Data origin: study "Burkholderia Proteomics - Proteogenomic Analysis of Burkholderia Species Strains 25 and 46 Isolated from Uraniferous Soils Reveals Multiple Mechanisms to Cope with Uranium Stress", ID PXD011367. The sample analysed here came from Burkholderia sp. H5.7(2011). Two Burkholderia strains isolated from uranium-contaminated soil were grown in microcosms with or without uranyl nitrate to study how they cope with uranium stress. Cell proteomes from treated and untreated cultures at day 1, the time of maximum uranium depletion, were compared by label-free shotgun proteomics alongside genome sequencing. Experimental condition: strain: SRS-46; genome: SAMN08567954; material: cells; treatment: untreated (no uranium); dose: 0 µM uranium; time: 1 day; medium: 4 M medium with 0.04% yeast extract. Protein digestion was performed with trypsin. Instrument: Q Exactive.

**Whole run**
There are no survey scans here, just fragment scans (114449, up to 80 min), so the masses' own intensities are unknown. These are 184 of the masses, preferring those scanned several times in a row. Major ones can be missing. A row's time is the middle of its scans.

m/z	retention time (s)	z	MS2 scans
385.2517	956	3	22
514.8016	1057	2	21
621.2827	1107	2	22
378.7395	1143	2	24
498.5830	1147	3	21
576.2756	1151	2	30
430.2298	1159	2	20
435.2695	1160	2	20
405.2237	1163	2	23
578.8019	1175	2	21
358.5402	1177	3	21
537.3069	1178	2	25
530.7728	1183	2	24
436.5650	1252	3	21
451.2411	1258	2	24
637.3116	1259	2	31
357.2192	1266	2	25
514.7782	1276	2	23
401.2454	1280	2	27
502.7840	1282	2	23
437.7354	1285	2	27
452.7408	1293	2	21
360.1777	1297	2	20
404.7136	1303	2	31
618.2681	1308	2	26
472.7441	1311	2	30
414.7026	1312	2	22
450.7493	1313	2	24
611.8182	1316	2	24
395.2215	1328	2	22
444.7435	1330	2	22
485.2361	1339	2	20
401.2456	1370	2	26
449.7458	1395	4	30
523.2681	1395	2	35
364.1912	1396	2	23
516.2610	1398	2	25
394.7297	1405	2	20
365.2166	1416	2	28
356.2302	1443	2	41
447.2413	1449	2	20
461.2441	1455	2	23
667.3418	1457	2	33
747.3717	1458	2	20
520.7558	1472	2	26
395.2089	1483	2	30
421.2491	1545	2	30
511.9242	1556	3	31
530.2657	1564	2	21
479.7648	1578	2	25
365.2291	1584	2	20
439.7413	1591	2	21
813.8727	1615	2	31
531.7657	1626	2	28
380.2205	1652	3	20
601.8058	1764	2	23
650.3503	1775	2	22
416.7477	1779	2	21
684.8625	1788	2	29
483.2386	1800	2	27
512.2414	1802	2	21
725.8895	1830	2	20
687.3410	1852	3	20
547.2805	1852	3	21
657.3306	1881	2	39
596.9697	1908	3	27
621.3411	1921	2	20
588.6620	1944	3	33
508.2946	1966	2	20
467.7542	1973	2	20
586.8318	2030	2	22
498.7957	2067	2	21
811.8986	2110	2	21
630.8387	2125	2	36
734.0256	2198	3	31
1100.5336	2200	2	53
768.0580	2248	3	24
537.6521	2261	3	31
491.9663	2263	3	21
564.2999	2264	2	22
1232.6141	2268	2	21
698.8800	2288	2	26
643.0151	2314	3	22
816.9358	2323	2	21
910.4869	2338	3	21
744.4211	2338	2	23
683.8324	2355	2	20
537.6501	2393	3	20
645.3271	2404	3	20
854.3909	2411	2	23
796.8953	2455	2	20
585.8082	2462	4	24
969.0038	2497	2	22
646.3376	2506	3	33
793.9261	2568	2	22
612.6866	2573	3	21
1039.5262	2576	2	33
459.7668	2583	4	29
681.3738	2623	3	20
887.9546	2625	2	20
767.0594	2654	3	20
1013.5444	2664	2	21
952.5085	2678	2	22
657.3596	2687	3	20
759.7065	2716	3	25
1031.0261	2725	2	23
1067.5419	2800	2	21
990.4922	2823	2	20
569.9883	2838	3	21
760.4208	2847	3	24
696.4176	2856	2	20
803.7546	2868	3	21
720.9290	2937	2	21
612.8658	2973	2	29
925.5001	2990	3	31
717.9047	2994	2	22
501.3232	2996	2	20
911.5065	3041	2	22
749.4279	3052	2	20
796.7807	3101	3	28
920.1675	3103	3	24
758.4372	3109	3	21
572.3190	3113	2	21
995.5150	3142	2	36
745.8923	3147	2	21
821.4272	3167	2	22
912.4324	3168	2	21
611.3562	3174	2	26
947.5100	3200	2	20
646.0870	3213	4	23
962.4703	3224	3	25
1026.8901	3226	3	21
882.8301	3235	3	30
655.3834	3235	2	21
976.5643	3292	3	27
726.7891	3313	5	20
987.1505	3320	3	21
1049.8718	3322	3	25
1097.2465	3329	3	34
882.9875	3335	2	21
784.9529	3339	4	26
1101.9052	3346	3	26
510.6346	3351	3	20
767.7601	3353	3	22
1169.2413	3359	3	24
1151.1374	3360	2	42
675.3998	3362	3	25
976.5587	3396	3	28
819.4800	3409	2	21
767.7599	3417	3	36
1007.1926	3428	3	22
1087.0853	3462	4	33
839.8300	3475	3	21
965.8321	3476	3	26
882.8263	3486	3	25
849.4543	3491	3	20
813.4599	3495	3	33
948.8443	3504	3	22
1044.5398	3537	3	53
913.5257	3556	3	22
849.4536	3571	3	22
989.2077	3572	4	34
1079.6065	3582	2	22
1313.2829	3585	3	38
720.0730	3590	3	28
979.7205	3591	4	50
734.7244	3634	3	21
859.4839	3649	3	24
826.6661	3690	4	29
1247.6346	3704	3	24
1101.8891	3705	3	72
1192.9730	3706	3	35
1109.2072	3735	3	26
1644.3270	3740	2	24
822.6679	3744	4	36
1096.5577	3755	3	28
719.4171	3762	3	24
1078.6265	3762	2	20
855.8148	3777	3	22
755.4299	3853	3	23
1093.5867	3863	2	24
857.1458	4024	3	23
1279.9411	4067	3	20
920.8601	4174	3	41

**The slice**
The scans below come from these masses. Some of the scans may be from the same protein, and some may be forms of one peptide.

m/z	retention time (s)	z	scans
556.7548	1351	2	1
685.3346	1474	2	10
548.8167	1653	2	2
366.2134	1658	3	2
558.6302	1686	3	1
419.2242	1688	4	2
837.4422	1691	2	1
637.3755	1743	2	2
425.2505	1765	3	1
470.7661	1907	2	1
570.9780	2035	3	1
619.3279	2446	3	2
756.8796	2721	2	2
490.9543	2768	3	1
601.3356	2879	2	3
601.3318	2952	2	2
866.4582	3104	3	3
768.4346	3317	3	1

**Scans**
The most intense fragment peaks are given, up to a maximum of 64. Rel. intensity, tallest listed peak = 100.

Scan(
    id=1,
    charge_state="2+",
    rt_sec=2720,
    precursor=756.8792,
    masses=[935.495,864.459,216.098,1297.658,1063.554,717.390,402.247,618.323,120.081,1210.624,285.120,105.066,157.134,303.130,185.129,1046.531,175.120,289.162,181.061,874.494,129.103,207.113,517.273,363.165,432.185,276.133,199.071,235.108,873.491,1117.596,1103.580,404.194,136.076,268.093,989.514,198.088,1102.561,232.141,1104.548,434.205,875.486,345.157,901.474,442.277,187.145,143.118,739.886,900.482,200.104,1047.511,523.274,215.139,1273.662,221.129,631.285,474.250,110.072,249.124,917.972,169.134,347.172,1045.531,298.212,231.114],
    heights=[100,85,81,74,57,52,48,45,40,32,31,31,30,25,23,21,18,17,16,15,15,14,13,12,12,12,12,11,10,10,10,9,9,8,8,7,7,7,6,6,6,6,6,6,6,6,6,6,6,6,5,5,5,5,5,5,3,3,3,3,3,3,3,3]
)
Possible peptides: {"SQSFQAFVTDLGGR": "99%"}
Source protein: Phosphoenolpyruvate-protein phosphotransferase (WS90_35245, A0A103U5M0, Burkholderia cepacia)
Matched peaks:
mz,ion
935.495,y9
864.459,y8
216.098,b2
1297.658,y12
1063.554,y10
717.390,y7
402.247,y4
618.323,y6
120.081,immonium F
1210.624,y11
285.120,b3-H2O
303.130,b3
1046.531,y10-NH3
175.120,y1
289.162,y3
207.113,internal SF-CO
517.273,y5
363.165,internal QSF
432.185,b4-H2O
276.133,internal FQ
199.071,b2-NH3
235.108,internal SF
198.088,b2-H2O
232.141,y2
434.205,internal SFQA
345.157,internal QSF-H2O
200.104,internal QA
523.274,y10-H2O²⁺
631.285,b6-H2O
347.172,internal FQA

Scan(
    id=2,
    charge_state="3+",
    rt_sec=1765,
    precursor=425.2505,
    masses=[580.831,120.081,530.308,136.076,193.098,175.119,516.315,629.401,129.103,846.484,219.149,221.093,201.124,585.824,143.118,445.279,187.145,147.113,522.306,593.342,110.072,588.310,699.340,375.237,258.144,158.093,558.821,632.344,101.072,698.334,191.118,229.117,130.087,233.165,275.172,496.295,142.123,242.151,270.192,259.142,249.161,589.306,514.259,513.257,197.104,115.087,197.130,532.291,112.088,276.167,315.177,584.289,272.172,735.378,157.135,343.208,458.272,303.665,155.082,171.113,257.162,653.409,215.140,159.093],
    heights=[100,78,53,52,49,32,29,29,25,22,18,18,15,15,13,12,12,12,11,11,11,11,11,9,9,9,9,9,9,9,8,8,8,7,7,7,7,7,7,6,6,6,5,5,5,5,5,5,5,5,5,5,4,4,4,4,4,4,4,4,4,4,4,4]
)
Possible peptides: {"LTGRPGVAFVTR": "99%"}
Source protein: Thiamine pyrophosphate-binding protein (WL73_06900, A0A107GBP0, Burkholderia ubonensis)
Matched peaks:
mz,ion
580.831,y11²⁺
120.081,immonium F
530.308,y10²⁺
175.119,y1
846.484,y8
201.124,internal VT
143.118,internal VA-CO
187.145,a2
522.306,y4
593.342,y5
375.237,y3
158.093,y1-NH3
259.142,y2-NH3
197.130,b2-H2O
112.088,immonium R-NH3
276.167,y2
315.177,internal TGR
155.082,internal PG
171.113,internal VA
215.140,b2

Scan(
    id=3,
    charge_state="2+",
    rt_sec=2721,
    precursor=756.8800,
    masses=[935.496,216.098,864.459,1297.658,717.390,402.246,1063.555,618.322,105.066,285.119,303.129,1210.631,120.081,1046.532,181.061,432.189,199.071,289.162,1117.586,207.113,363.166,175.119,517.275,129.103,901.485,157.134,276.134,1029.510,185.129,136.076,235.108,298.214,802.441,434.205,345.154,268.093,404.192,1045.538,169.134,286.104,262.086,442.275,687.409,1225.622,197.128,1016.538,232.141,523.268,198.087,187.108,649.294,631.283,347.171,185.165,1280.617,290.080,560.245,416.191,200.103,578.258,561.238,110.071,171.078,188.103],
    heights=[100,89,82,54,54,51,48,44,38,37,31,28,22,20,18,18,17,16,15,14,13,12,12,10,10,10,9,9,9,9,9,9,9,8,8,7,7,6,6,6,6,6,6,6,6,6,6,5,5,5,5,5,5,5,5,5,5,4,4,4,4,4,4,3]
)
The same precursor as scan 1 and at about the same time. Shared peaks include that scan's y5, y6, y7, y8, y9, y10, y11 and y12.
Possible peptides: {"SQSFQAFVTDLGGR": "99%"}
Source protein: Phosphoenolpyruvate-protein phosphotransferase (WS90_35245, A0A103U5M0, Burkholderia cepacia)
Matched peaks:
mz,ion
935.496,y9
216.098,b2
864.459,y8
1297.658,y12
717.390,y7
402.246,y4
1063.555,y10
618.322,y6
285.119,b3-H2O
303.129,b3
1210.631,y11
120.081,immonium F
1046.532,y10-NH3
432.189,b4-H2O
199.071,b2-NH3
289.162,y3
207.113,internal SF-CO
363.166,internal QSF
175.119,y1
517.275,y5
276.134,internal FQ
235.108,internal SF
434.205,internal SFQA
345.154,internal QSF-H2O
1045.538,y10-H2O
286.104,b3-NH3
232.141,y2
198.087,b2-H2O
649.294,b6
631.283,b6-H2O
347.171,internal FQA
560.245,b5-H2O
200.103,internal QA
578.258,b5
188.103,a2

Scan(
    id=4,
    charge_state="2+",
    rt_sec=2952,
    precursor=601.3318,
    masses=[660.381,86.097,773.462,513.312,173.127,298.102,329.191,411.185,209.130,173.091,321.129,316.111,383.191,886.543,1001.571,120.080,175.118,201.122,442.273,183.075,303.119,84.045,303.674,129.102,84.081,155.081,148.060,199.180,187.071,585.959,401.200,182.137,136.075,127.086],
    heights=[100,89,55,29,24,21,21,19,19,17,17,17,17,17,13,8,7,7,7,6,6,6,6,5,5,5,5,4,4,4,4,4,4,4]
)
Possible peptides: {"EADLLFALGPR": "99%"}
Source protein: Thiamine pyrophosphate-binding protein (WL73_06900, A0A107GBP0, Burkholderia ubonensis)
Matched peaks:
mz,ion
660.381,y6
86.097,immonium L/I
773.462,y7
513.312,y5
298.102,b3-H2O
329.191,y3
411.185,b4-H2O
173.091,a2
316.111,b3
886.543,y8
1001.571,y9
120.080,immonium F
175.118,y1
442.273,y4
183.075,b2-H2O
84.045,immonium E-H2O
155.081,internal GP
187.071,internal AD
127.086,internal GP-CO

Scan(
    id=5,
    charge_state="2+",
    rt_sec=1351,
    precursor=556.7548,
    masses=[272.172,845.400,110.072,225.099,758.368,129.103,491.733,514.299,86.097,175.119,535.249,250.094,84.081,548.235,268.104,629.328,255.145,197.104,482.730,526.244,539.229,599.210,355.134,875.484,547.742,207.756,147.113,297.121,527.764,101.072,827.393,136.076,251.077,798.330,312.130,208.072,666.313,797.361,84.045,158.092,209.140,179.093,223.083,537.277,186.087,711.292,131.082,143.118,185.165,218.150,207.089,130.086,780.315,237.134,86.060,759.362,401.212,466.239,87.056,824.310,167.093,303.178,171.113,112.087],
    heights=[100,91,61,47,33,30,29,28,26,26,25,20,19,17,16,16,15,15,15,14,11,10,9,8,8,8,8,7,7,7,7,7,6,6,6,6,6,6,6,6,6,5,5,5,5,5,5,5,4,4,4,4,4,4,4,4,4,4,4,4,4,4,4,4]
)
Possible peptides: {"[Carbamyl]-SHSEDLEPR": "90%"}
Source protein: Thiamine pyrophosphate-binding protein (WL73_06900, A0A107GBP0, Burkholderia ubonensis)
Matched peaks:
mz,ion
272.172,y2
845.400,y7
110.072,immonium H
225.099,internal HS
758.368,y6
491.733,y8²⁺
514.299,y4
86.097,immonium L/I
175.119,y1
250.094,b2-H2O
548.235,p-NH3²⁺
268.104,b2
629.328,y5
255.145,y2-NH3
197.104,internal HS-CO
482.730,y8-H2O²⁺
599.210,b5
355.134,b3
547.742,p-H2O²⁺
827.393,y7-H2O
84.045,immonium E-H2O
158.092,y1-NH3
207.089,internal HS-H2O
401.212,y3
112.087,immonium R-NH3

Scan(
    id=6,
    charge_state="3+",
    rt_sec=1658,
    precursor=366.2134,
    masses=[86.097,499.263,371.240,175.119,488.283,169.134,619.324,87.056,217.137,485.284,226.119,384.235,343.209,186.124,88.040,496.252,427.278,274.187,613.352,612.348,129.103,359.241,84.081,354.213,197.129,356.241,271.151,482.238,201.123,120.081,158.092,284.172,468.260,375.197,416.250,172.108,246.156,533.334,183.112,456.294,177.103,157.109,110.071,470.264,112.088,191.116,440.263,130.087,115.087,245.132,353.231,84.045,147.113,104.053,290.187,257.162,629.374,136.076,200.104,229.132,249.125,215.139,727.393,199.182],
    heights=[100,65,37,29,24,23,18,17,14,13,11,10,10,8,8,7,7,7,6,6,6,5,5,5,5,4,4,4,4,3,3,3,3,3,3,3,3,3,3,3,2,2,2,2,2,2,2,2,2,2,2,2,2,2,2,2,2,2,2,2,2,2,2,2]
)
Possible peptides: {"RGGLDINPVR": "99%"}
Source protein: NADPH-dependent 7-cyano-7-deazaguanine reductase (queF, A0AAW3N183, Burkholderia ubonensis)
Matched peaks:
mz,ion
86.097,immonium L/I
499.263,b5
371.240,y3
175.119,y1
169.134,internal PV-CO
87.056,immonium N
485.284,y4
384.235,b4
186.124,y3²⁺
88.040,immonium D
274.187,y2
612.348,b6
354.213,y3-NH3
197.129,internal PV
356.241,a4
271.151,b3
482.238,b5-NH3
158.092,y1-NH3
468.260,y4-NH3
157.109,y1-H2O
112.088,immonium R-NH3
353.231,y3-H2O
257.162,y2-NH3

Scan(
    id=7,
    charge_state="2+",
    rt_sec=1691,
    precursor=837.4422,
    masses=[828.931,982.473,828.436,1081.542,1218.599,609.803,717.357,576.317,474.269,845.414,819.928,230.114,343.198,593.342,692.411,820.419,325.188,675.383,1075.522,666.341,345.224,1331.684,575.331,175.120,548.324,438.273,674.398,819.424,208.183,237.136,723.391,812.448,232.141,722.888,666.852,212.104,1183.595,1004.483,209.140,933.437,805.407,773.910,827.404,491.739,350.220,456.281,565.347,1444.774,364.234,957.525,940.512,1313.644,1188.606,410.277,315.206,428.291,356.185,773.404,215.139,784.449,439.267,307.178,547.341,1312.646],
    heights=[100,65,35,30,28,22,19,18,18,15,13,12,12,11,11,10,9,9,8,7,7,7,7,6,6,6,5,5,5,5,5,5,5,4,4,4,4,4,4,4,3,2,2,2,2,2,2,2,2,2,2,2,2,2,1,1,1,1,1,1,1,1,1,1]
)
Possible peptides: {"QTLIHVHQGADELGR": "99%"}
Source protein: Thiamine pyrophosphate-binding protein (WL73_06900, A0A107GBP0, Burkholderia ubonensis)
Matched peaks:
mz,ion
828.931,p-NH3²⁺
982.473,y9
828.436,p-H2O²⁺
1081.542,y10
1218.599,y11
609.803,y11²⁺
717.357,y7
576.317,b5-NH3
474.269,y4
845.414,y8
230.114,b2
343.198,b3
593.342,b5
692.411,b6
325.188,b3-H2O
675.383,b6-NH3
666.341,y12²⁺
345.224,y3
1331.684,y12
575.331,b5-H2O
175.120,y1
438.273,b4-H2O
674.398,b6-H2O
237.136,internal HV
723.391,y13²⁺ iso1
812.448,b7-NH3
232.141,y2
722.888,y13²⁺
212.104,b2-H2O
1183.595,b11-NH3
209.140,internal HV-CO
773.910,y14²⁺ iso1
827.404,y8-H2O
491.739,y9²⁺
350.220,internal IHV
456.281,b4
565.347,a5
1444.774,y13
364.234,internal LIH
957.525,b8
940.512,b8-NH3
315.206,a3
428.291,a4
773.404,y14²⁺
215.139,internal TL

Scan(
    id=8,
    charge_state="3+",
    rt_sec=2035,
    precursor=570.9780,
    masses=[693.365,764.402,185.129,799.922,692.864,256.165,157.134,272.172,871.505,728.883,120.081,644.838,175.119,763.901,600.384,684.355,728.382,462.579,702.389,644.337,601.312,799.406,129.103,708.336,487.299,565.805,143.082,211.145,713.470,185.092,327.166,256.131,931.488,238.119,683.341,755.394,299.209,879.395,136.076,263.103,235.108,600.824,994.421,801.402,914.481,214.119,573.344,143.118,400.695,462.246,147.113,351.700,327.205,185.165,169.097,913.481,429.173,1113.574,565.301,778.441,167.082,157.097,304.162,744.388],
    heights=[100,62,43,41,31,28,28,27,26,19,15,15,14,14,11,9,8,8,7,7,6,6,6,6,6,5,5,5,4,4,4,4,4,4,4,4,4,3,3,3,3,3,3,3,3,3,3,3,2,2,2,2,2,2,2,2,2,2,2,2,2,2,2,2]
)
Possible peptides: {"IAAAPSAAQLDELRER": "50%", "IAAAPSAAQIDELRER": "50%"}
The sequence fits with Ile and with Leu.
Source protein: a variant or close relative of Thiamine pyrophosphate-binding protein (WL73_06900, A0A107GBP0, Burkholderia ubonensis)
Matched peaks (best match):
mz,ion
764.402,b9-NH3
185.129,b2
692.864,y12²⁺
256.165,b3
157.134,a2
175.119,y1
763.901,y14²⁺
684.355,y12-NH3²⁺
728.382,y13²⁺
702.389,y5
644.337,y11²⁺
143.082,internal AA
185.092,internal PS
327.166,internal AAPS
256.131,internal APS
238.119,internal APS-H2O
755.394,y14-NH3²⁺
299.209,a4
600.824,y10²⁺
914.481,y7-NH3 iso1
214.119,internal AAA
573.344,y4
400.695,y6-NH3²⁺
351.700,y5²⁺
327.205,b4
169.097,internal AP
913.481,y7-NH3
565.301,y9²⁺
167.082,internal PS-H2O
157.097,internal PS-CO
304.162,y2

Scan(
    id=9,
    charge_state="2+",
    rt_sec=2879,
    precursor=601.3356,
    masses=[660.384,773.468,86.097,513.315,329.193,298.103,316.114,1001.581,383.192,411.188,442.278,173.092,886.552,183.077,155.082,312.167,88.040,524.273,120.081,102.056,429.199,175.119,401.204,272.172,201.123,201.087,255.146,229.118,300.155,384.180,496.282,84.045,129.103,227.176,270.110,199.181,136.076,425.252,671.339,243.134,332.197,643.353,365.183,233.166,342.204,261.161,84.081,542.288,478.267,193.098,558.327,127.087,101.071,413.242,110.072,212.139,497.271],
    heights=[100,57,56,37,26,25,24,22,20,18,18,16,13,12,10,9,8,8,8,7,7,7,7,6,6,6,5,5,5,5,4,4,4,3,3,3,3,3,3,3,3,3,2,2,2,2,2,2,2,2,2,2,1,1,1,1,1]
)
The same precursor as scan 4. The peaks in common include scan 4's y1, y3, y4, y5, y6, y7, y8 and y9.
Possible peptides: {"EADLLFALGPR": "99%"}
Source protein: Thiamine pyrophosphate-binding protein (WL73_06900, A0A107GBP0, Burkholderia ubonensis)
Matched peaks:
mz,ion
660.384,y6
773.468,y7
86.097,immonium L/I
513.315,y5
329.193,y3
298.103,b3-H2O
316.114,b3
1001.581,y9
411.188,b4-H2O
442.278,y4
173.092,a2
886.552,y8
183.077,b2-H2O
155.082,internal GP
312.167,y3-NH3
88.040,immonium D
524.273,b5-H2O
120.081,immonium F
102.056,a1
429.199,b4
175.119,y1
401.204,a4
272.172,y2
201.123,internal DL-CO
201.087,b2
255.146,y2-NH3
229.118,internal DL
300.155,internal ADL
84.045,immonium E-H2O
227.176,internal LL
199.181,internal LL-CO
425.252,y4-NH3
671.339,b6-H2O
332.197,internal LFA
643.353,y6-NH3
233.166,internal LF-CO
342.204,internal DLL
261.161,internal LF
542.288,b5
127.087,internal GP-CO
413.242,internal ADLL

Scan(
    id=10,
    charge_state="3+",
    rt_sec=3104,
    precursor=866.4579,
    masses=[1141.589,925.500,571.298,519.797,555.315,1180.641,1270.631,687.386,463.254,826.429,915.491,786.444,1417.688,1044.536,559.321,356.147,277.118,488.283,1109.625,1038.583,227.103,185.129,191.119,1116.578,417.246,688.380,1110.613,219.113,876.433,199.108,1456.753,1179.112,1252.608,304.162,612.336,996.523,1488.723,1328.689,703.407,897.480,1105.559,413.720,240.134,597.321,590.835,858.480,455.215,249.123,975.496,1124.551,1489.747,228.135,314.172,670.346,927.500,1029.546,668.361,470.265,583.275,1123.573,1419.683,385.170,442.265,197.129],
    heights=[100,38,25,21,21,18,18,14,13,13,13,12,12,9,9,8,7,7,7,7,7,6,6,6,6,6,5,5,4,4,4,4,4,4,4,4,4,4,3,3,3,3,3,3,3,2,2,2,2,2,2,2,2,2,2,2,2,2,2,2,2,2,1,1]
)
Possible peptides: {"ALEKPTADVLAAFEPEEVQAALQ[Deamidated]R": "99%"}
Source protein: Phosphoenolpyruvate-protein phosphotransferase (WS90_35245, A0A103U5M0, Burkholderia cepacia)
Matched peaks:
mz,ion
1141.589,y10
925.500,b9
571.298,y10²⁺
519.797,b10²⁺
555.315,b11²⁺
1270.631,y11
687.386,y6
463.254,b9²⁺
826.429,b8
915.491,y8
786.444,y7
1417.688,y12
1044.536,y9
559.321,y5
356.147,internal EPE
277.118,internal FE
488.283,y4
1109.625,b11
1038.583,b10
227.103,internal EP
185.129,b2
191.119,internal AF-CO
417.246,y3
219.113,internal AF
199.108,internal PT
1252.608,y11-H2O
304.162,y2
1488.723,y13
897.480,y8-H2O
413.720,b8²⁺
597.321,internal PTADVL
590.835,b12²⁺
455.215,internal PEEV
249.123,internal FE-CO
1124.551,y10-NH3
228.135,internal VQ
314.172,b3
670.346,y6-NH3
583.275,internal PEEVQ
1123.573,y10-H2O
385.170,internal PTAD
442.265,b4

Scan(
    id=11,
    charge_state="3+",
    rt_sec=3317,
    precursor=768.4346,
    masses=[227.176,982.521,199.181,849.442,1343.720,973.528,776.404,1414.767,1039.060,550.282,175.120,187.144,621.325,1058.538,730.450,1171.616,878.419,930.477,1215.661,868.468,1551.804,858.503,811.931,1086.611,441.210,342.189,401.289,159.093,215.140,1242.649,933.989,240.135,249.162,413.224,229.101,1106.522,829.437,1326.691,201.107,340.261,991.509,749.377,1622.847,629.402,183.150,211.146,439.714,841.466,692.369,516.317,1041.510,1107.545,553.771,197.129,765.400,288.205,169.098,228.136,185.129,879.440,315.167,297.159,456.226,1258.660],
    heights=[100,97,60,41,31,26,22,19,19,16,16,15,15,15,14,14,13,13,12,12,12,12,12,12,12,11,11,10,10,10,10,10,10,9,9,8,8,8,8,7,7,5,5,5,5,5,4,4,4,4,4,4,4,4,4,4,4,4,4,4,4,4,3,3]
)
Possible peptides: {"ILIPMLAHAQEIDQTLDLIR": "99%"}
Source protein: Phosphoenolpyruvate-protein phosphotransferase (WS90_35245, A0A103U5M0, Burkholderia cepacia)
Matched peaks:
mz,ion
227.176,b2
982.521,y17²⁺
199.181,a2
1343.720,y11
973.528,y8
776.404,y13²⁺
1414.767,y12
1039.060,y18²⁺
550.282,internal PMLAH
175.120,y1
187.144,internal TL-CO
730.450,y6
1215.661,y10
868.468,y15²⁺
1551.804,y13
858.503,y7
811.931,y14²⁺
1086.611,y9
401.289,y3
215.140,internal TL
933.989,y16²⁺
413.224,internal PMLA
229.101,internal PM
829.437,b15-NH3²⁺
1326.691,y11-NH3
201.107,internal PM-CO
340.261,b3
1622.847,y14
629.402,y5
183.150,internal IP-CO
211.146,internal IP
841.466,y7-NH3
516.317,y4
197.129,internal TL-H2O
288.205,y2
185.129,internal LA

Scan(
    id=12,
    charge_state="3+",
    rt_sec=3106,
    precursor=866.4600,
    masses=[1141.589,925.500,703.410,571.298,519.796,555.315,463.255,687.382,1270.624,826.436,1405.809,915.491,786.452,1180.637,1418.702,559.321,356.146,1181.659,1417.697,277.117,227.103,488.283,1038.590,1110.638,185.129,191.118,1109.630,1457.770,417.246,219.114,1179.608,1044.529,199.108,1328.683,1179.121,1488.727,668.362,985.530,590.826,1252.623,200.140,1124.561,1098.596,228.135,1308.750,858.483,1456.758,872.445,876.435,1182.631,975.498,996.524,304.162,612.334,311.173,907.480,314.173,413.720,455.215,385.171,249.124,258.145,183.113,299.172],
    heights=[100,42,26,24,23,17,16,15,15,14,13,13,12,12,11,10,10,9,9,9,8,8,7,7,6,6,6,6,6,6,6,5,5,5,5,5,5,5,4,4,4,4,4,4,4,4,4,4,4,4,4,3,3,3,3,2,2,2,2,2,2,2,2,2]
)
Same precursor as scan 10 and at about the same time. The peaks in common include scan 10's y7, y8, y9, y10, y10²⁺, y11, y12 and y13.
Possible peptides: {"ALEKPTADVLAAFEPEEVQAALQ[Deamidated]R": "99%"}
Source protein: Phosphoenolpyruvate-protein phosphotransferase (WS90_35245, A0A103U5M0, Burkholderia cepacia)
Matched peaks:
mz,ion
1141.589,y10
925.500,b9
571.298,y10²⁺
519.796,b10²⁺
555.315,b11²⁺
463.255,b9²⁺
687.382,y6
1270.624,y11
826.436,b8
915.491,y8
786.452,y7
1418.702,y12 iso1
559.321,y5
356.146,internal EPE
1417.697,y12
277.117,internal FE
227.103,internal EP
488.283,y4
1038.590,b10
1110.638,b11 iso1
185.129,b2
191.118,internal AF-CO
1109.630,b11
1457.770,b14 iso1
417.246,y3
219.114,internal AF
1044.529,y9
199.108,internal PT
1488.727,y13
590.826,b12²⁺
1252.623,y11-H2O
200.140,internal VQ-CO
1124.561,y10-NH3
228.135,internal VQ
1456.758,b14
304.162,y2
907.480,b9-H2O
314.173,b3
413.720,b8²⁺
455.215,internal PEEV
385.171,internal PTAD
249.124,internal FE-CO
258.145,internal EK
299.172,internal VQA

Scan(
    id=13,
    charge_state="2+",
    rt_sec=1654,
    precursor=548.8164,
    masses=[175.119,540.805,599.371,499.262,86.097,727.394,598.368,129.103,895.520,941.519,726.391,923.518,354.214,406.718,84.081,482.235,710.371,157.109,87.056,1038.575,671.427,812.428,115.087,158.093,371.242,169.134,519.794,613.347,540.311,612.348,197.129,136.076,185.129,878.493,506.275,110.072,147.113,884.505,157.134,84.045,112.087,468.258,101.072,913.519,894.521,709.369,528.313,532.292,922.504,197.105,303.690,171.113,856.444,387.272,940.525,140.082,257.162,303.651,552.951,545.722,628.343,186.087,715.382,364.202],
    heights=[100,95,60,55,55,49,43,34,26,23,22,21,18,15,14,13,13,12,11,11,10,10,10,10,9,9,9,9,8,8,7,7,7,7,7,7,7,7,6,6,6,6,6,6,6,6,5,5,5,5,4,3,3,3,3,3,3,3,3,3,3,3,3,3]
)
Same neutral mass as scan 6, in a different charge state and at about the same time. The peaks in common include that scan's b5, b6, y1 and y3.
Possible peptides: {"RGGLDINPVR": "99%"}
Source protein: NADPH-dependent 7-cyano-7-deazaguanine reductase (queF, A0AAW3N183, Burkholderia ubonensis)
Matched peaks:
mz,ion
175.119,y1
499.262,b5
86.097,immonium L/I
598.368,y5
726.391,b7
354.214,y3-NH3
482.235,b5-NH3
157.109,y1-H2O
87.056,immonium N
158.093,y1-NH3
371.242,y3
612.348,b6
112.087,immonium R-NH3
468.258,y4-NH3
894.521,a9
709.369,b7-NH3
922.504,b9
197.105,b2-NH3
940.525,y9
257.162,y2-NH3

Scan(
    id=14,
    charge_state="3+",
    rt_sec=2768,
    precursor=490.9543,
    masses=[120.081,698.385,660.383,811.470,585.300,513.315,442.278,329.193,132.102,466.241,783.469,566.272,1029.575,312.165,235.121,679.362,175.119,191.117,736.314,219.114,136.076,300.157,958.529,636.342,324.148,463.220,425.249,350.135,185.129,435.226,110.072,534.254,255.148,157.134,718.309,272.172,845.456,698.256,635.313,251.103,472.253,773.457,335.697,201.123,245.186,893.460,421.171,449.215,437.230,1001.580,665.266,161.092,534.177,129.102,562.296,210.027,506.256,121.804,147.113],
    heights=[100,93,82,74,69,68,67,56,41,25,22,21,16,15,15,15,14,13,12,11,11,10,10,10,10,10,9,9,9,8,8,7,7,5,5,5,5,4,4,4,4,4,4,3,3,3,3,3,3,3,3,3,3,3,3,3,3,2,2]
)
Compared with scan 9, this peptide measures about 269.18 Da heavier. Shared peaks include that scan's y1, y2, y3, y4, y5, y6 and y9. Shifted by that mass: scan 9's b3 to 585.300 (b5 here), b4 to 698.385 (b6 here), b5 to 811.470 (b7 here).
Possible peptides: {"IREADLLFALGPR": "99%"}
Source protein: Thiamine pyrophosphate-binding protein (WL73_06900, A0A107GBP0, Burkholderia ubonensis)
Matched peaks:
mz,ion
120.081,immonium F
698.385,b6
660.383,y6
811.470,b7
585.300,b5
513.315,y5
442.278,y4
329.193,y3
783.469,a7
1029.575,b9
312.165,y3-NH3
175.119,y1
191.117,b3-H2O²⁺
219.114,internal FA
300.157,internal ADL
958.529,b8
425.249,y4-NH3
185.129,internal AL
255.148,y2-NH3
157.134,internal AL-CO
272.172,y2
1001.580,y9

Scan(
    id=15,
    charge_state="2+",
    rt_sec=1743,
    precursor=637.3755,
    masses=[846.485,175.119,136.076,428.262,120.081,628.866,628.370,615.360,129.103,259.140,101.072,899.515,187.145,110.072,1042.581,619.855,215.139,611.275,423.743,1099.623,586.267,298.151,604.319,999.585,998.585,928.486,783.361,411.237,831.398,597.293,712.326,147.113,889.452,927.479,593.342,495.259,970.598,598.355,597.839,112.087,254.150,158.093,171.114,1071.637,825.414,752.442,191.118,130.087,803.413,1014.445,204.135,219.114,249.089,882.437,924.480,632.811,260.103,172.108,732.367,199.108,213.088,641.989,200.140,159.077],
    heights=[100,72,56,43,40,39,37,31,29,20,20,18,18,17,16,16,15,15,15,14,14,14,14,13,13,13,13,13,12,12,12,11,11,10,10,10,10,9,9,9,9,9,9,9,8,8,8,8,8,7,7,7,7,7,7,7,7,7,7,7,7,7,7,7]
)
Same neutral mass as scan 2, in a different charge state and at about the same time. Shared peaks include scan 2's b2, y1, y5 and y8.
Possible peptides: {"LTGRPGVAFVTR": "99%"}
Source protein: Thiamine pyrophosphate-binding protein (WL73_06900, A0A107GBP0, Burkholderia ubonensis)
Matched peaks:
mz,ion
846.485,y8
175.119,y1
428.262,b4
120.081,immonium F
628.866,p-NH3²⁺
628.370,p-H2O²⁺
259.140,y2-NH3
899.515,b9
187.145,a2
1042.581,y10-NH3
215.139,b2
423.743,y8²⁺
1099.623,b11
999.585,b10 iso1
998.585,b10
411.237,b4-NH3
593.342,y5
112.087,immonium R-NH3
254.150,b3-H2O
158.093,y1-NH3
171.114,internal VA
1071.637,a11
752.442,b8
191.118,internal AF-CO
219.114,internal AF
159.077,internal TG

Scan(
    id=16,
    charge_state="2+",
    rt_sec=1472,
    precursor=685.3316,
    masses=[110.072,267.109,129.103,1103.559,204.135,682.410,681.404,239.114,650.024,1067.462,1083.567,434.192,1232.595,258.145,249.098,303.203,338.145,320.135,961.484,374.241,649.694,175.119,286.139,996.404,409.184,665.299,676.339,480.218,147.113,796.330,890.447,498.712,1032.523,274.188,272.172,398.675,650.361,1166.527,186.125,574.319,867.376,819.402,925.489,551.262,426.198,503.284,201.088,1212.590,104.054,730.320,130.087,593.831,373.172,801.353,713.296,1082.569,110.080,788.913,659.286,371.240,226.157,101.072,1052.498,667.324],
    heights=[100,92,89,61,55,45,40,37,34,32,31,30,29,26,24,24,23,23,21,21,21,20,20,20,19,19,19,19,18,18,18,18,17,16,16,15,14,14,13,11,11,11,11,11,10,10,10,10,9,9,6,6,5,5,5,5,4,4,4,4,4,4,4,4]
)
Possible peptides: {"HEAAAANMAEAVGK": "99%"}
Source protein: Thiamine pyrophosphate-binding protein (WL73_06900, A0A107GBP0, Burkholderia ubonensis)
Matched peaks:
mz,ion
110.072,immonium H
267.109,b2
129.103,y1-H2O
1103.559,y12
204.135,y2
239.114,a2
1067.462,b11
434.192,b9²⁺
1232.595,y13
249.098,b2-H2O
303.203,y3
338.145,b3
320.135,b3-H2O
961.484,y10
374.241,y4
996.404,b10
409.184,b4
665.299,b7
480.218,b5
147.113,y1
796.330,b8
890.447,y9
498.712,b10²⁺
1032.523,y11
398.675,b8²⁺
1166.527,b12
186.125,y2-H2O
574.319,y6
867.376,b9
819.402,y8
551.262,b6
503.284,y5
201.088,internal EA
104.054,immonium M
130.087,y1-NH3

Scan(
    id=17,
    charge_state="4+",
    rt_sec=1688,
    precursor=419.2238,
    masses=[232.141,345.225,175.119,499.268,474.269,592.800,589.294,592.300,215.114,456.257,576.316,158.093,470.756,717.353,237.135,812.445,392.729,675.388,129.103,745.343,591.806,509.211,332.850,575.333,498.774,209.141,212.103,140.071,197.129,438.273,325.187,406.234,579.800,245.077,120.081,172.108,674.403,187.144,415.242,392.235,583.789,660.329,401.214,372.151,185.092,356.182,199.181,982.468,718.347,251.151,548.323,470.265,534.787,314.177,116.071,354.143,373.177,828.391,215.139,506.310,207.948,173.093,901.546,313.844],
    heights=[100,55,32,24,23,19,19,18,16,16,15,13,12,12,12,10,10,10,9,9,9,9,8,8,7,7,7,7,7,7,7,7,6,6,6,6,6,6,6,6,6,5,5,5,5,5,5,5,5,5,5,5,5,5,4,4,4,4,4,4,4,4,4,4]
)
The same neutral mass as scan 7, at another charge and at about the same time. Shared peaks include that scan's y1, y2, y3, y4, y7 and y9.
Possible peptides: {"QTLIHVHQGADELGR": "99%"}
Source protein: Thiamine pyrophosphate-binding protein (WL73_06900, A0A107GBP0, Burkholderia ubonensis)
Matched peaks:
mz,ion
232.141,y2
345.225,y3
175.119,y1
499.268,b9-NH3²⁺
474.269,y4
592.800,b11-NH3²⁺ iso1
589.294,y5
592.300,b11-NH3²⁺
215.114,y2-NH3
456.257,y4-H2O
576.316,b5-NH3
158.093,y1-NH3
470.756,b8-NH3²⁺
717.353,y7
237.135,internal HV
812.445,b7-NH3
675.388,b6-NH3
591.806,b11-H2O²⁺
575.333,b5-H2O
498.774,b9-H2O²⁺
209.141,internal HV-CO
212.103,b2-H2O
197.129,internal TL-H2O
438.273,b4-H2O
325.187,b3-H2O
406.234,b7-H2O²⁺
245.077,internal DE
674.403,b6-H2O
187.144,internal TL-CO
415.242,b7²⁺
660.329,y6
372.151,internal QGAD
982.468,y9
251.151,internal IH
470.265,b8-H2O²⁺
534.787,b10-NH3²⁺
828.391,y8-NH3
215.139,internal TL

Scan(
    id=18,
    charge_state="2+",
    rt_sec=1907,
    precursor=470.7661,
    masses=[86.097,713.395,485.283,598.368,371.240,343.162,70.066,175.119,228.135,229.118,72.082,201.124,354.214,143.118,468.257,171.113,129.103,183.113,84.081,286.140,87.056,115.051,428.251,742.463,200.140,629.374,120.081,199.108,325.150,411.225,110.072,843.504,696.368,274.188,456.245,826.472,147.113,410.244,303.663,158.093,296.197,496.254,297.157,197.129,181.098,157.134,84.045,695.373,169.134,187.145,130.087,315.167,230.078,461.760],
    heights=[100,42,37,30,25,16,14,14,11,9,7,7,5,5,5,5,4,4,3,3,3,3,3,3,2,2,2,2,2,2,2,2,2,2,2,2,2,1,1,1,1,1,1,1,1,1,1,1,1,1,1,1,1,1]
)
Against scan 13, this peptide measures about 156.10 Da lighter. Recurring here: that scan's y1, y3 and y5. Shifted by that mass: that scan's b5 to 343.162 (b4 here), b6 to 456.245 (b5 here).
Possible peptides: {"GGLDINPVR": "99%"}
Source protein: NADPH-dependent 7-cyano-7-deazaguanine reductase (queF, A0AAW3N183, Burkholderia ubonensis)
Matched peaks:
mz,ion
86.097,immonium L/I
713.395,y6
485.283,y4
598.368,y5
371.240,y3
343.162,b4
70.066,immonium P
175.119,y1
228.135,b3
229.118,internal LD
72.082,immonium V
201.124,internal LD-CO
354.214,y3-NH3
143.118,internal GL-CO
468.257,y4-NH3
171.113,internal GL
286.140,internal GLD
87.056,a2
115.051,b2
428.251,a5
200.140,a3
325.150,b4-H2O
696.368,y6-NH3
274.188,y2
456.245,b5
826.472,y7
158.093,y1-NH3
197.129,internal PV
169.134,internal PV-CO
315.167,a4
461.760,p-H2O²⁺

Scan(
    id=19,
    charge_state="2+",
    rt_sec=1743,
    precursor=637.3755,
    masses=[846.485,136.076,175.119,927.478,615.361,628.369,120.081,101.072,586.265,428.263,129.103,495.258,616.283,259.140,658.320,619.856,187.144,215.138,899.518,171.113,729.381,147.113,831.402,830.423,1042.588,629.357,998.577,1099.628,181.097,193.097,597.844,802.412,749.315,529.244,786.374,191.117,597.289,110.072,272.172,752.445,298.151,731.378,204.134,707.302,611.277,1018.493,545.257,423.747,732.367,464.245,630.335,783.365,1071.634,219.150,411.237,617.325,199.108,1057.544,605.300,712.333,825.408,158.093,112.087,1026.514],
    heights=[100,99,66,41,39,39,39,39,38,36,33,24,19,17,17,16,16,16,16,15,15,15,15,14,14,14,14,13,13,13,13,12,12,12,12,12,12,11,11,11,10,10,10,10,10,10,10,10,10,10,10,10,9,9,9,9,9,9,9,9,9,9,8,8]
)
Same precursor as scan 15 and at about the same time. Recurring here: scan 15's b4, b8, b9, b10, b11, y1, y8 and y8²⁺.
Possible peptides: {"LTGRPGVAFVTR": "99%"}
Source protein: Thiamine pyrophosphate-binding protein (WL73_06900, A0A107GBP0, Burkholderia ubonensis)
Matched peaks:
mz,ion
846.485,y8
175.119,y1
628.369,p-H2O²⁺
120.081,immonium F
428.263,b4
259.140,y2-NH3
187.144,a2
215.138,b2
899.518,b9
1042.588,y10-NH3
998.577,b10
1099.628,b11
752.445,b8
423.747,y8²⁺
1071.634,a11
411.237,b4-NH3
158.093,y1-NH3
112.087,immonium R-NH3

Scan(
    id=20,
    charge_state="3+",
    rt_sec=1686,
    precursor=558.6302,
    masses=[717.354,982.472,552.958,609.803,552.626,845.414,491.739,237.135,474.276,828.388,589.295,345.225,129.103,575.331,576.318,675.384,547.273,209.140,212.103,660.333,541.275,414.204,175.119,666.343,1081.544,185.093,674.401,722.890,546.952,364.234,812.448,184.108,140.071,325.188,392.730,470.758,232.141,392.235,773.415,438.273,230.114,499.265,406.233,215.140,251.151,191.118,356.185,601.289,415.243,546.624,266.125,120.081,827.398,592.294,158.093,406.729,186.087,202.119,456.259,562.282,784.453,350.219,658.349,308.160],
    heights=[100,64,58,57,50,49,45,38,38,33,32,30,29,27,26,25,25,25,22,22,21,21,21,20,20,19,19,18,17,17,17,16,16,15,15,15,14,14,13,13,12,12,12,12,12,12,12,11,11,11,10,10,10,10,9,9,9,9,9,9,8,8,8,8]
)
The same neutral mass as scan 7, in a different charge state and at about the same time. Shared peaks include scan 7's y8, y9, y9²⁺, y10, y11²⁺, y12²⁺, y13²⁺ and y14²⁺.
Possible peptides: {"QTLIHVHQGADELGR": "99%"}
Source protein: Thiamine pyrophosphate-binding protein (WL73_06900, A0A107GBP0, Burkholderia ubonensis)
Matched peaks:
mz,ion
717.354,y7
982.472,y9
552.958,p-NH3³⁺
609.803,y11²⁺
552.626,p-H2O³⁺
845.414,y8
491.739,y9²⁺
237.135,internal HV
828.388,y8-NH3
589.295,y5
345.225,y3
575.331,b5-H2O
576.318,b5-NH3
675.384,b6-NH3
209.140,internal HV-CO
212.103,b2-H2O
660.333,y6
541.275,y10²⁺
414.204,y8-H2O²⁺
175.119,y1
666.343,y12²⁺
1081.544,y10
674.401,b6-H2O
722.890,y13²⁺
364.234,internal LIH
812.448,b7-NH3
325.188,b3-H2O
470.758,b8-NH3²⁺
232.141,y2
773.415,y14²⁺
438.273,b4-H2O
230.114,b2
499.265,b9-NH3²⁺
406.233,b7-H2O²⁺
215.140,internal TL
251.151,internal IH
601.289,y11-NH3²⁺
415.243,b7²⁺
266.125,internal HQ
827.398,y8-H2O
592.294,b11-NH3²⁺
158.093,y1-NH3
406.729,b7-NH3²⁺
186.087,internal QG
202.119,a2
456.259,y4-H2O
350.219,internal IHV

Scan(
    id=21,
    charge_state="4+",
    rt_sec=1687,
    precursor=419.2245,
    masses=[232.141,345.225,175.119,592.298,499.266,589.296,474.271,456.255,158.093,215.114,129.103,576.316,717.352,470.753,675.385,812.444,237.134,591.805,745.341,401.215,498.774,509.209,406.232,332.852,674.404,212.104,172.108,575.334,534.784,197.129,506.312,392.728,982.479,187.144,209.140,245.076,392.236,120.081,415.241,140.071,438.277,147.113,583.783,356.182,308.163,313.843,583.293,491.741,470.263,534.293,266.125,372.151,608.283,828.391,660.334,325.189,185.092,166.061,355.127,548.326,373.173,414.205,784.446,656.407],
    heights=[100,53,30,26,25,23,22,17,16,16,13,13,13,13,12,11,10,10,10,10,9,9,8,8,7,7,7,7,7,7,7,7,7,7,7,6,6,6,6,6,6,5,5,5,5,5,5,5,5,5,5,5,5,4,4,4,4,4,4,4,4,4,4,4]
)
The same neutral mass as scan 20, at another charge and at about the same time. Recurring here: scan 20's y1, y2, y3, y5, y6, y7, y9 and y9²⁺.
Possible peptides: {"QTLIHVHQGADELGR": "99%"}
Source protein: Thiamine pyrophosphate-binding protein (WL73_06900, A0A107GBP0, Burkholderia ubonensis)
Matched peaks:
mz,ion
232.141,y2
345.225,y3
175.119,y1
592.298,b11-NH3²⁺
499.266,b9-NH3²⁺
589.296,y5
474.271,y4
456.255,y4-H2O
158.093,y1-NH3
215.114,y2-NH3
576.316,b5-NH3
717.352,y7
470.753,b8-NH3²⁺
675.385,b6-NH3
812.444,b7-NH3
237.134,internal HV
591.805,b11-H2O²⁺
498.774,b9-H2O²⁺
406.232,b7-H2O²⁺
674.404,b6-H2O
212.104,b2-H2O
575.334,b5-H2O
534.784,b10-NH3²⁺
982.479,y9
209.140,internal HV-CO
245.076,internal DE
415.241,b7²⁺
438.277,b4-H2O
491.741,y9²⁺
470.263,b8-H2O²⁺
534.293,b10-H2O²⁺
266.125,internal HQ
372.151,internal QGAD
828.391,y8-NH3
660.334,y6
325.189,b3-H2O
414.205,y8-H2O²⁺

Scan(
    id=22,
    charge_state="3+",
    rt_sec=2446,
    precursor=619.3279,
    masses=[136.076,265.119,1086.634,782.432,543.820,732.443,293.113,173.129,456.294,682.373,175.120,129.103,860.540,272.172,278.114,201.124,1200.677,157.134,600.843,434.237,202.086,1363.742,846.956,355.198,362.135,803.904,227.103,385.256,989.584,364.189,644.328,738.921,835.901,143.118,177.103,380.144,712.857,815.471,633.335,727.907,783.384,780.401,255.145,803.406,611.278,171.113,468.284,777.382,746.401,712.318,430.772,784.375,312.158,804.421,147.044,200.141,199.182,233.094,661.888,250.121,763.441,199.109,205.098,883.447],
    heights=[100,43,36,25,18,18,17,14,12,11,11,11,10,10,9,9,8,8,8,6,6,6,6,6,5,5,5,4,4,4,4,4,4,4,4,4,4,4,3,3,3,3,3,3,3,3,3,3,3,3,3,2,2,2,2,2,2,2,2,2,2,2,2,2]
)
Possible peptides: {"YESIYNPEKLYAIPR": "99%"}
Source protein: NADPH-dependent 7-cyano-7-deazaguanine reductase (queF, A0AAW3N183, Burkholderia ubonensis)
Matched peaks:
mz,ion
136.076,immonium Y
265.119,a2
1086.634,y9
782.432,y13²⁺
543.820,y9²⁺
732.443,y6
293.113,b2
173.129,internal SI-CO
456.294,y4
682.373,y11²⁺
175.120,y1
860.540,y7
272.172,y2
278.114,internal YN
201.124,internal SI
1200.677,y10
600.843,y10²⁺
1363.742,y11
846.956,y14²⁺
355.198,internal PEK
362.135,b3-H2O
227.103,internal PE
385.256,y3
989.584,y8
364.189,internal SIY
738.921,y12²⁺
380.144,b3
255.145,y2-NH3
468.284,internal PEKL
430.772,y7²⁺
250.121,internal YN-CO
199.109,internal PE-CO

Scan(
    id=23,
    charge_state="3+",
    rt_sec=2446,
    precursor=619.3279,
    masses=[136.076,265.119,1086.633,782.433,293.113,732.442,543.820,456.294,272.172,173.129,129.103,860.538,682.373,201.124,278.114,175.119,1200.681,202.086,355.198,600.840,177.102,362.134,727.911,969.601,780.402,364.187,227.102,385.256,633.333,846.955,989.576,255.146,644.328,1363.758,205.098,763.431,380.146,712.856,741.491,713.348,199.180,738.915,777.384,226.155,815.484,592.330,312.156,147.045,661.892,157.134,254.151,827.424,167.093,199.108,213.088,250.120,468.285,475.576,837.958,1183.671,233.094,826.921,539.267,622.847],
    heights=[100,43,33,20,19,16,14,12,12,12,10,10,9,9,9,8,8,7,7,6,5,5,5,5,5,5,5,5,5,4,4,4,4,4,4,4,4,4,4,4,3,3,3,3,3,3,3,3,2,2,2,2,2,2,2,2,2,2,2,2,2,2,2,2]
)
The same precursor as scan 22 and at about the same time. The peaks in common include that scan's y9, y9²⁺, y10, y10²⁺, y11²⁺, y12²⁺, y13²⁺ and y14²⁺.
Possible peptides: {"YESIYNPEKLYAIPR": "99%"}
Source protein: NADPH-dependent 7-cyano-7-deazaguanine reductase (queF, A0AAW3N183, Burkholderia ubonensis)
Matched peaks:
mz,ion
136.076,immonium Y
265.119,a2
1086.633,y9
782.433,y13²⁺
293.113,b2
732.442,y6
543.820,y9²⁺
456.294,y4
272.172,y2
173.129,internal SI-CO
860.538,y7
682.373,y11²⁺
201.124,internal SI
278.114,internal YN
175.119,y1
1200.681,y10
355.198,internal PEK
600.840,y10²⁺
362.134,b3-H2O
364.187,internal SIY
227.102,internal PE
385.256,y3
846.955,y14²⁺
989.576,y8
255.146,y2-NH3
380.146,b3
738.915,y12²⁺
592.330,y10-NH3²⁺
199.108,internal PE-CO
250.120,internal YN-CO
468.285,internal PEKL

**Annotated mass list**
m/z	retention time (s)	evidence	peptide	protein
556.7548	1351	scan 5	[Carbamyl]-SHSEDLEPR	Thiamine pyrophosphate-binding protein (A0A107GBP0)
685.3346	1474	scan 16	HEAAAANMAEAVGK	Thiamine pyrophosphate-binding protein (A0A107GBP0)
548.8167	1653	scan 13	RGGLDINPVR	queF
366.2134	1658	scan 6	RGGLDINPVR	queF
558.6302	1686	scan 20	QTLIHVHQGADELGR	Thiamine pyrophosphate-binding protein (A0A107GBP0)
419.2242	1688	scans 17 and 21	QTLIHVHQGADELGR	Thiamine pyrophosphate-binding protein (A0A107GBP0)
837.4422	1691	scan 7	QTLIHVHQGADELGR	Thiamine pyrophosphate-binding protein (A0A107GBP0)
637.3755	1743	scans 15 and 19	LTGRPGVAFVTR	Thiamine pyrophosphate-binding protein (A0A107GBP0)
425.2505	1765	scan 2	LTGRPGVAFVTR	Thiamine pyrophosphate-binding protein (A0A107GBP0)
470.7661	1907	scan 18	GGLDINPVR	queF
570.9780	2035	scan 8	IAAAPSAAQLDELRER (I or L uncertain)	a variant or close relative of Thiamine pyrophosphate-binding protein (A0A107GBP0)
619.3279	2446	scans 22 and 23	YESIYNPEKLYAIPR	queF
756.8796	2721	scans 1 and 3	SQSFQAFVTDLGGR	Phosphoenolpyruvate-protein phosphotransferase (A0A103U5M0)
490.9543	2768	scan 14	IREADLLFALGPR	Thiamine pyrophosphate-binding protein (A0A107GBP0)
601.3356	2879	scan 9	EADLLFALGPR	Thiamine pyrophosphate-binding protein (A0A107GBP0)
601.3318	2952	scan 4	EADLLFALGPR	Thiamine pyrophosphate-binding protein (A0A107GBP0)
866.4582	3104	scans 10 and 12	ALEKPTADVLAAFEPEEVQAALQ[Deamidated]R	Phosphoenolpyruvate-protein phosphotransferase (A0A103U5M0)
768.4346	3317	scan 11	ILIPMLAHAQEIDQTLDLIR	Phosphoenolpyruvate-protein phosphotransferase (A0A103U5M0)

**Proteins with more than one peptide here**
- Scans 1, 3, 10, 11 and 12: 3 peptides of Phosphoenolpyruvate-protein phosphotransferase (WS90_35245, A0A103U5M0, Burkholderia cepacia). These scans cover residues 182-195, 399-418 and 555-578 of its 590 residues.
- Scans 2, 4, 5, 7, 8, 9, 14, 15, 16, 17, 19, 20 and 21: 7 peptides of Thiamine pyrophosphate-binding protein (WL73_06900, A0A107GBP0, Burkholderia ubonensis) or of its close relatives.
- Scans 6, 13, 18, 22 and 23: 3 peptides of NADPH-dependent 7-cyano-7-deazaguanine reductase (queF, A0AAW3N183, Burkholderia ubonensis). These scans cover residues 21-35 and 254-263 of its 279 residues.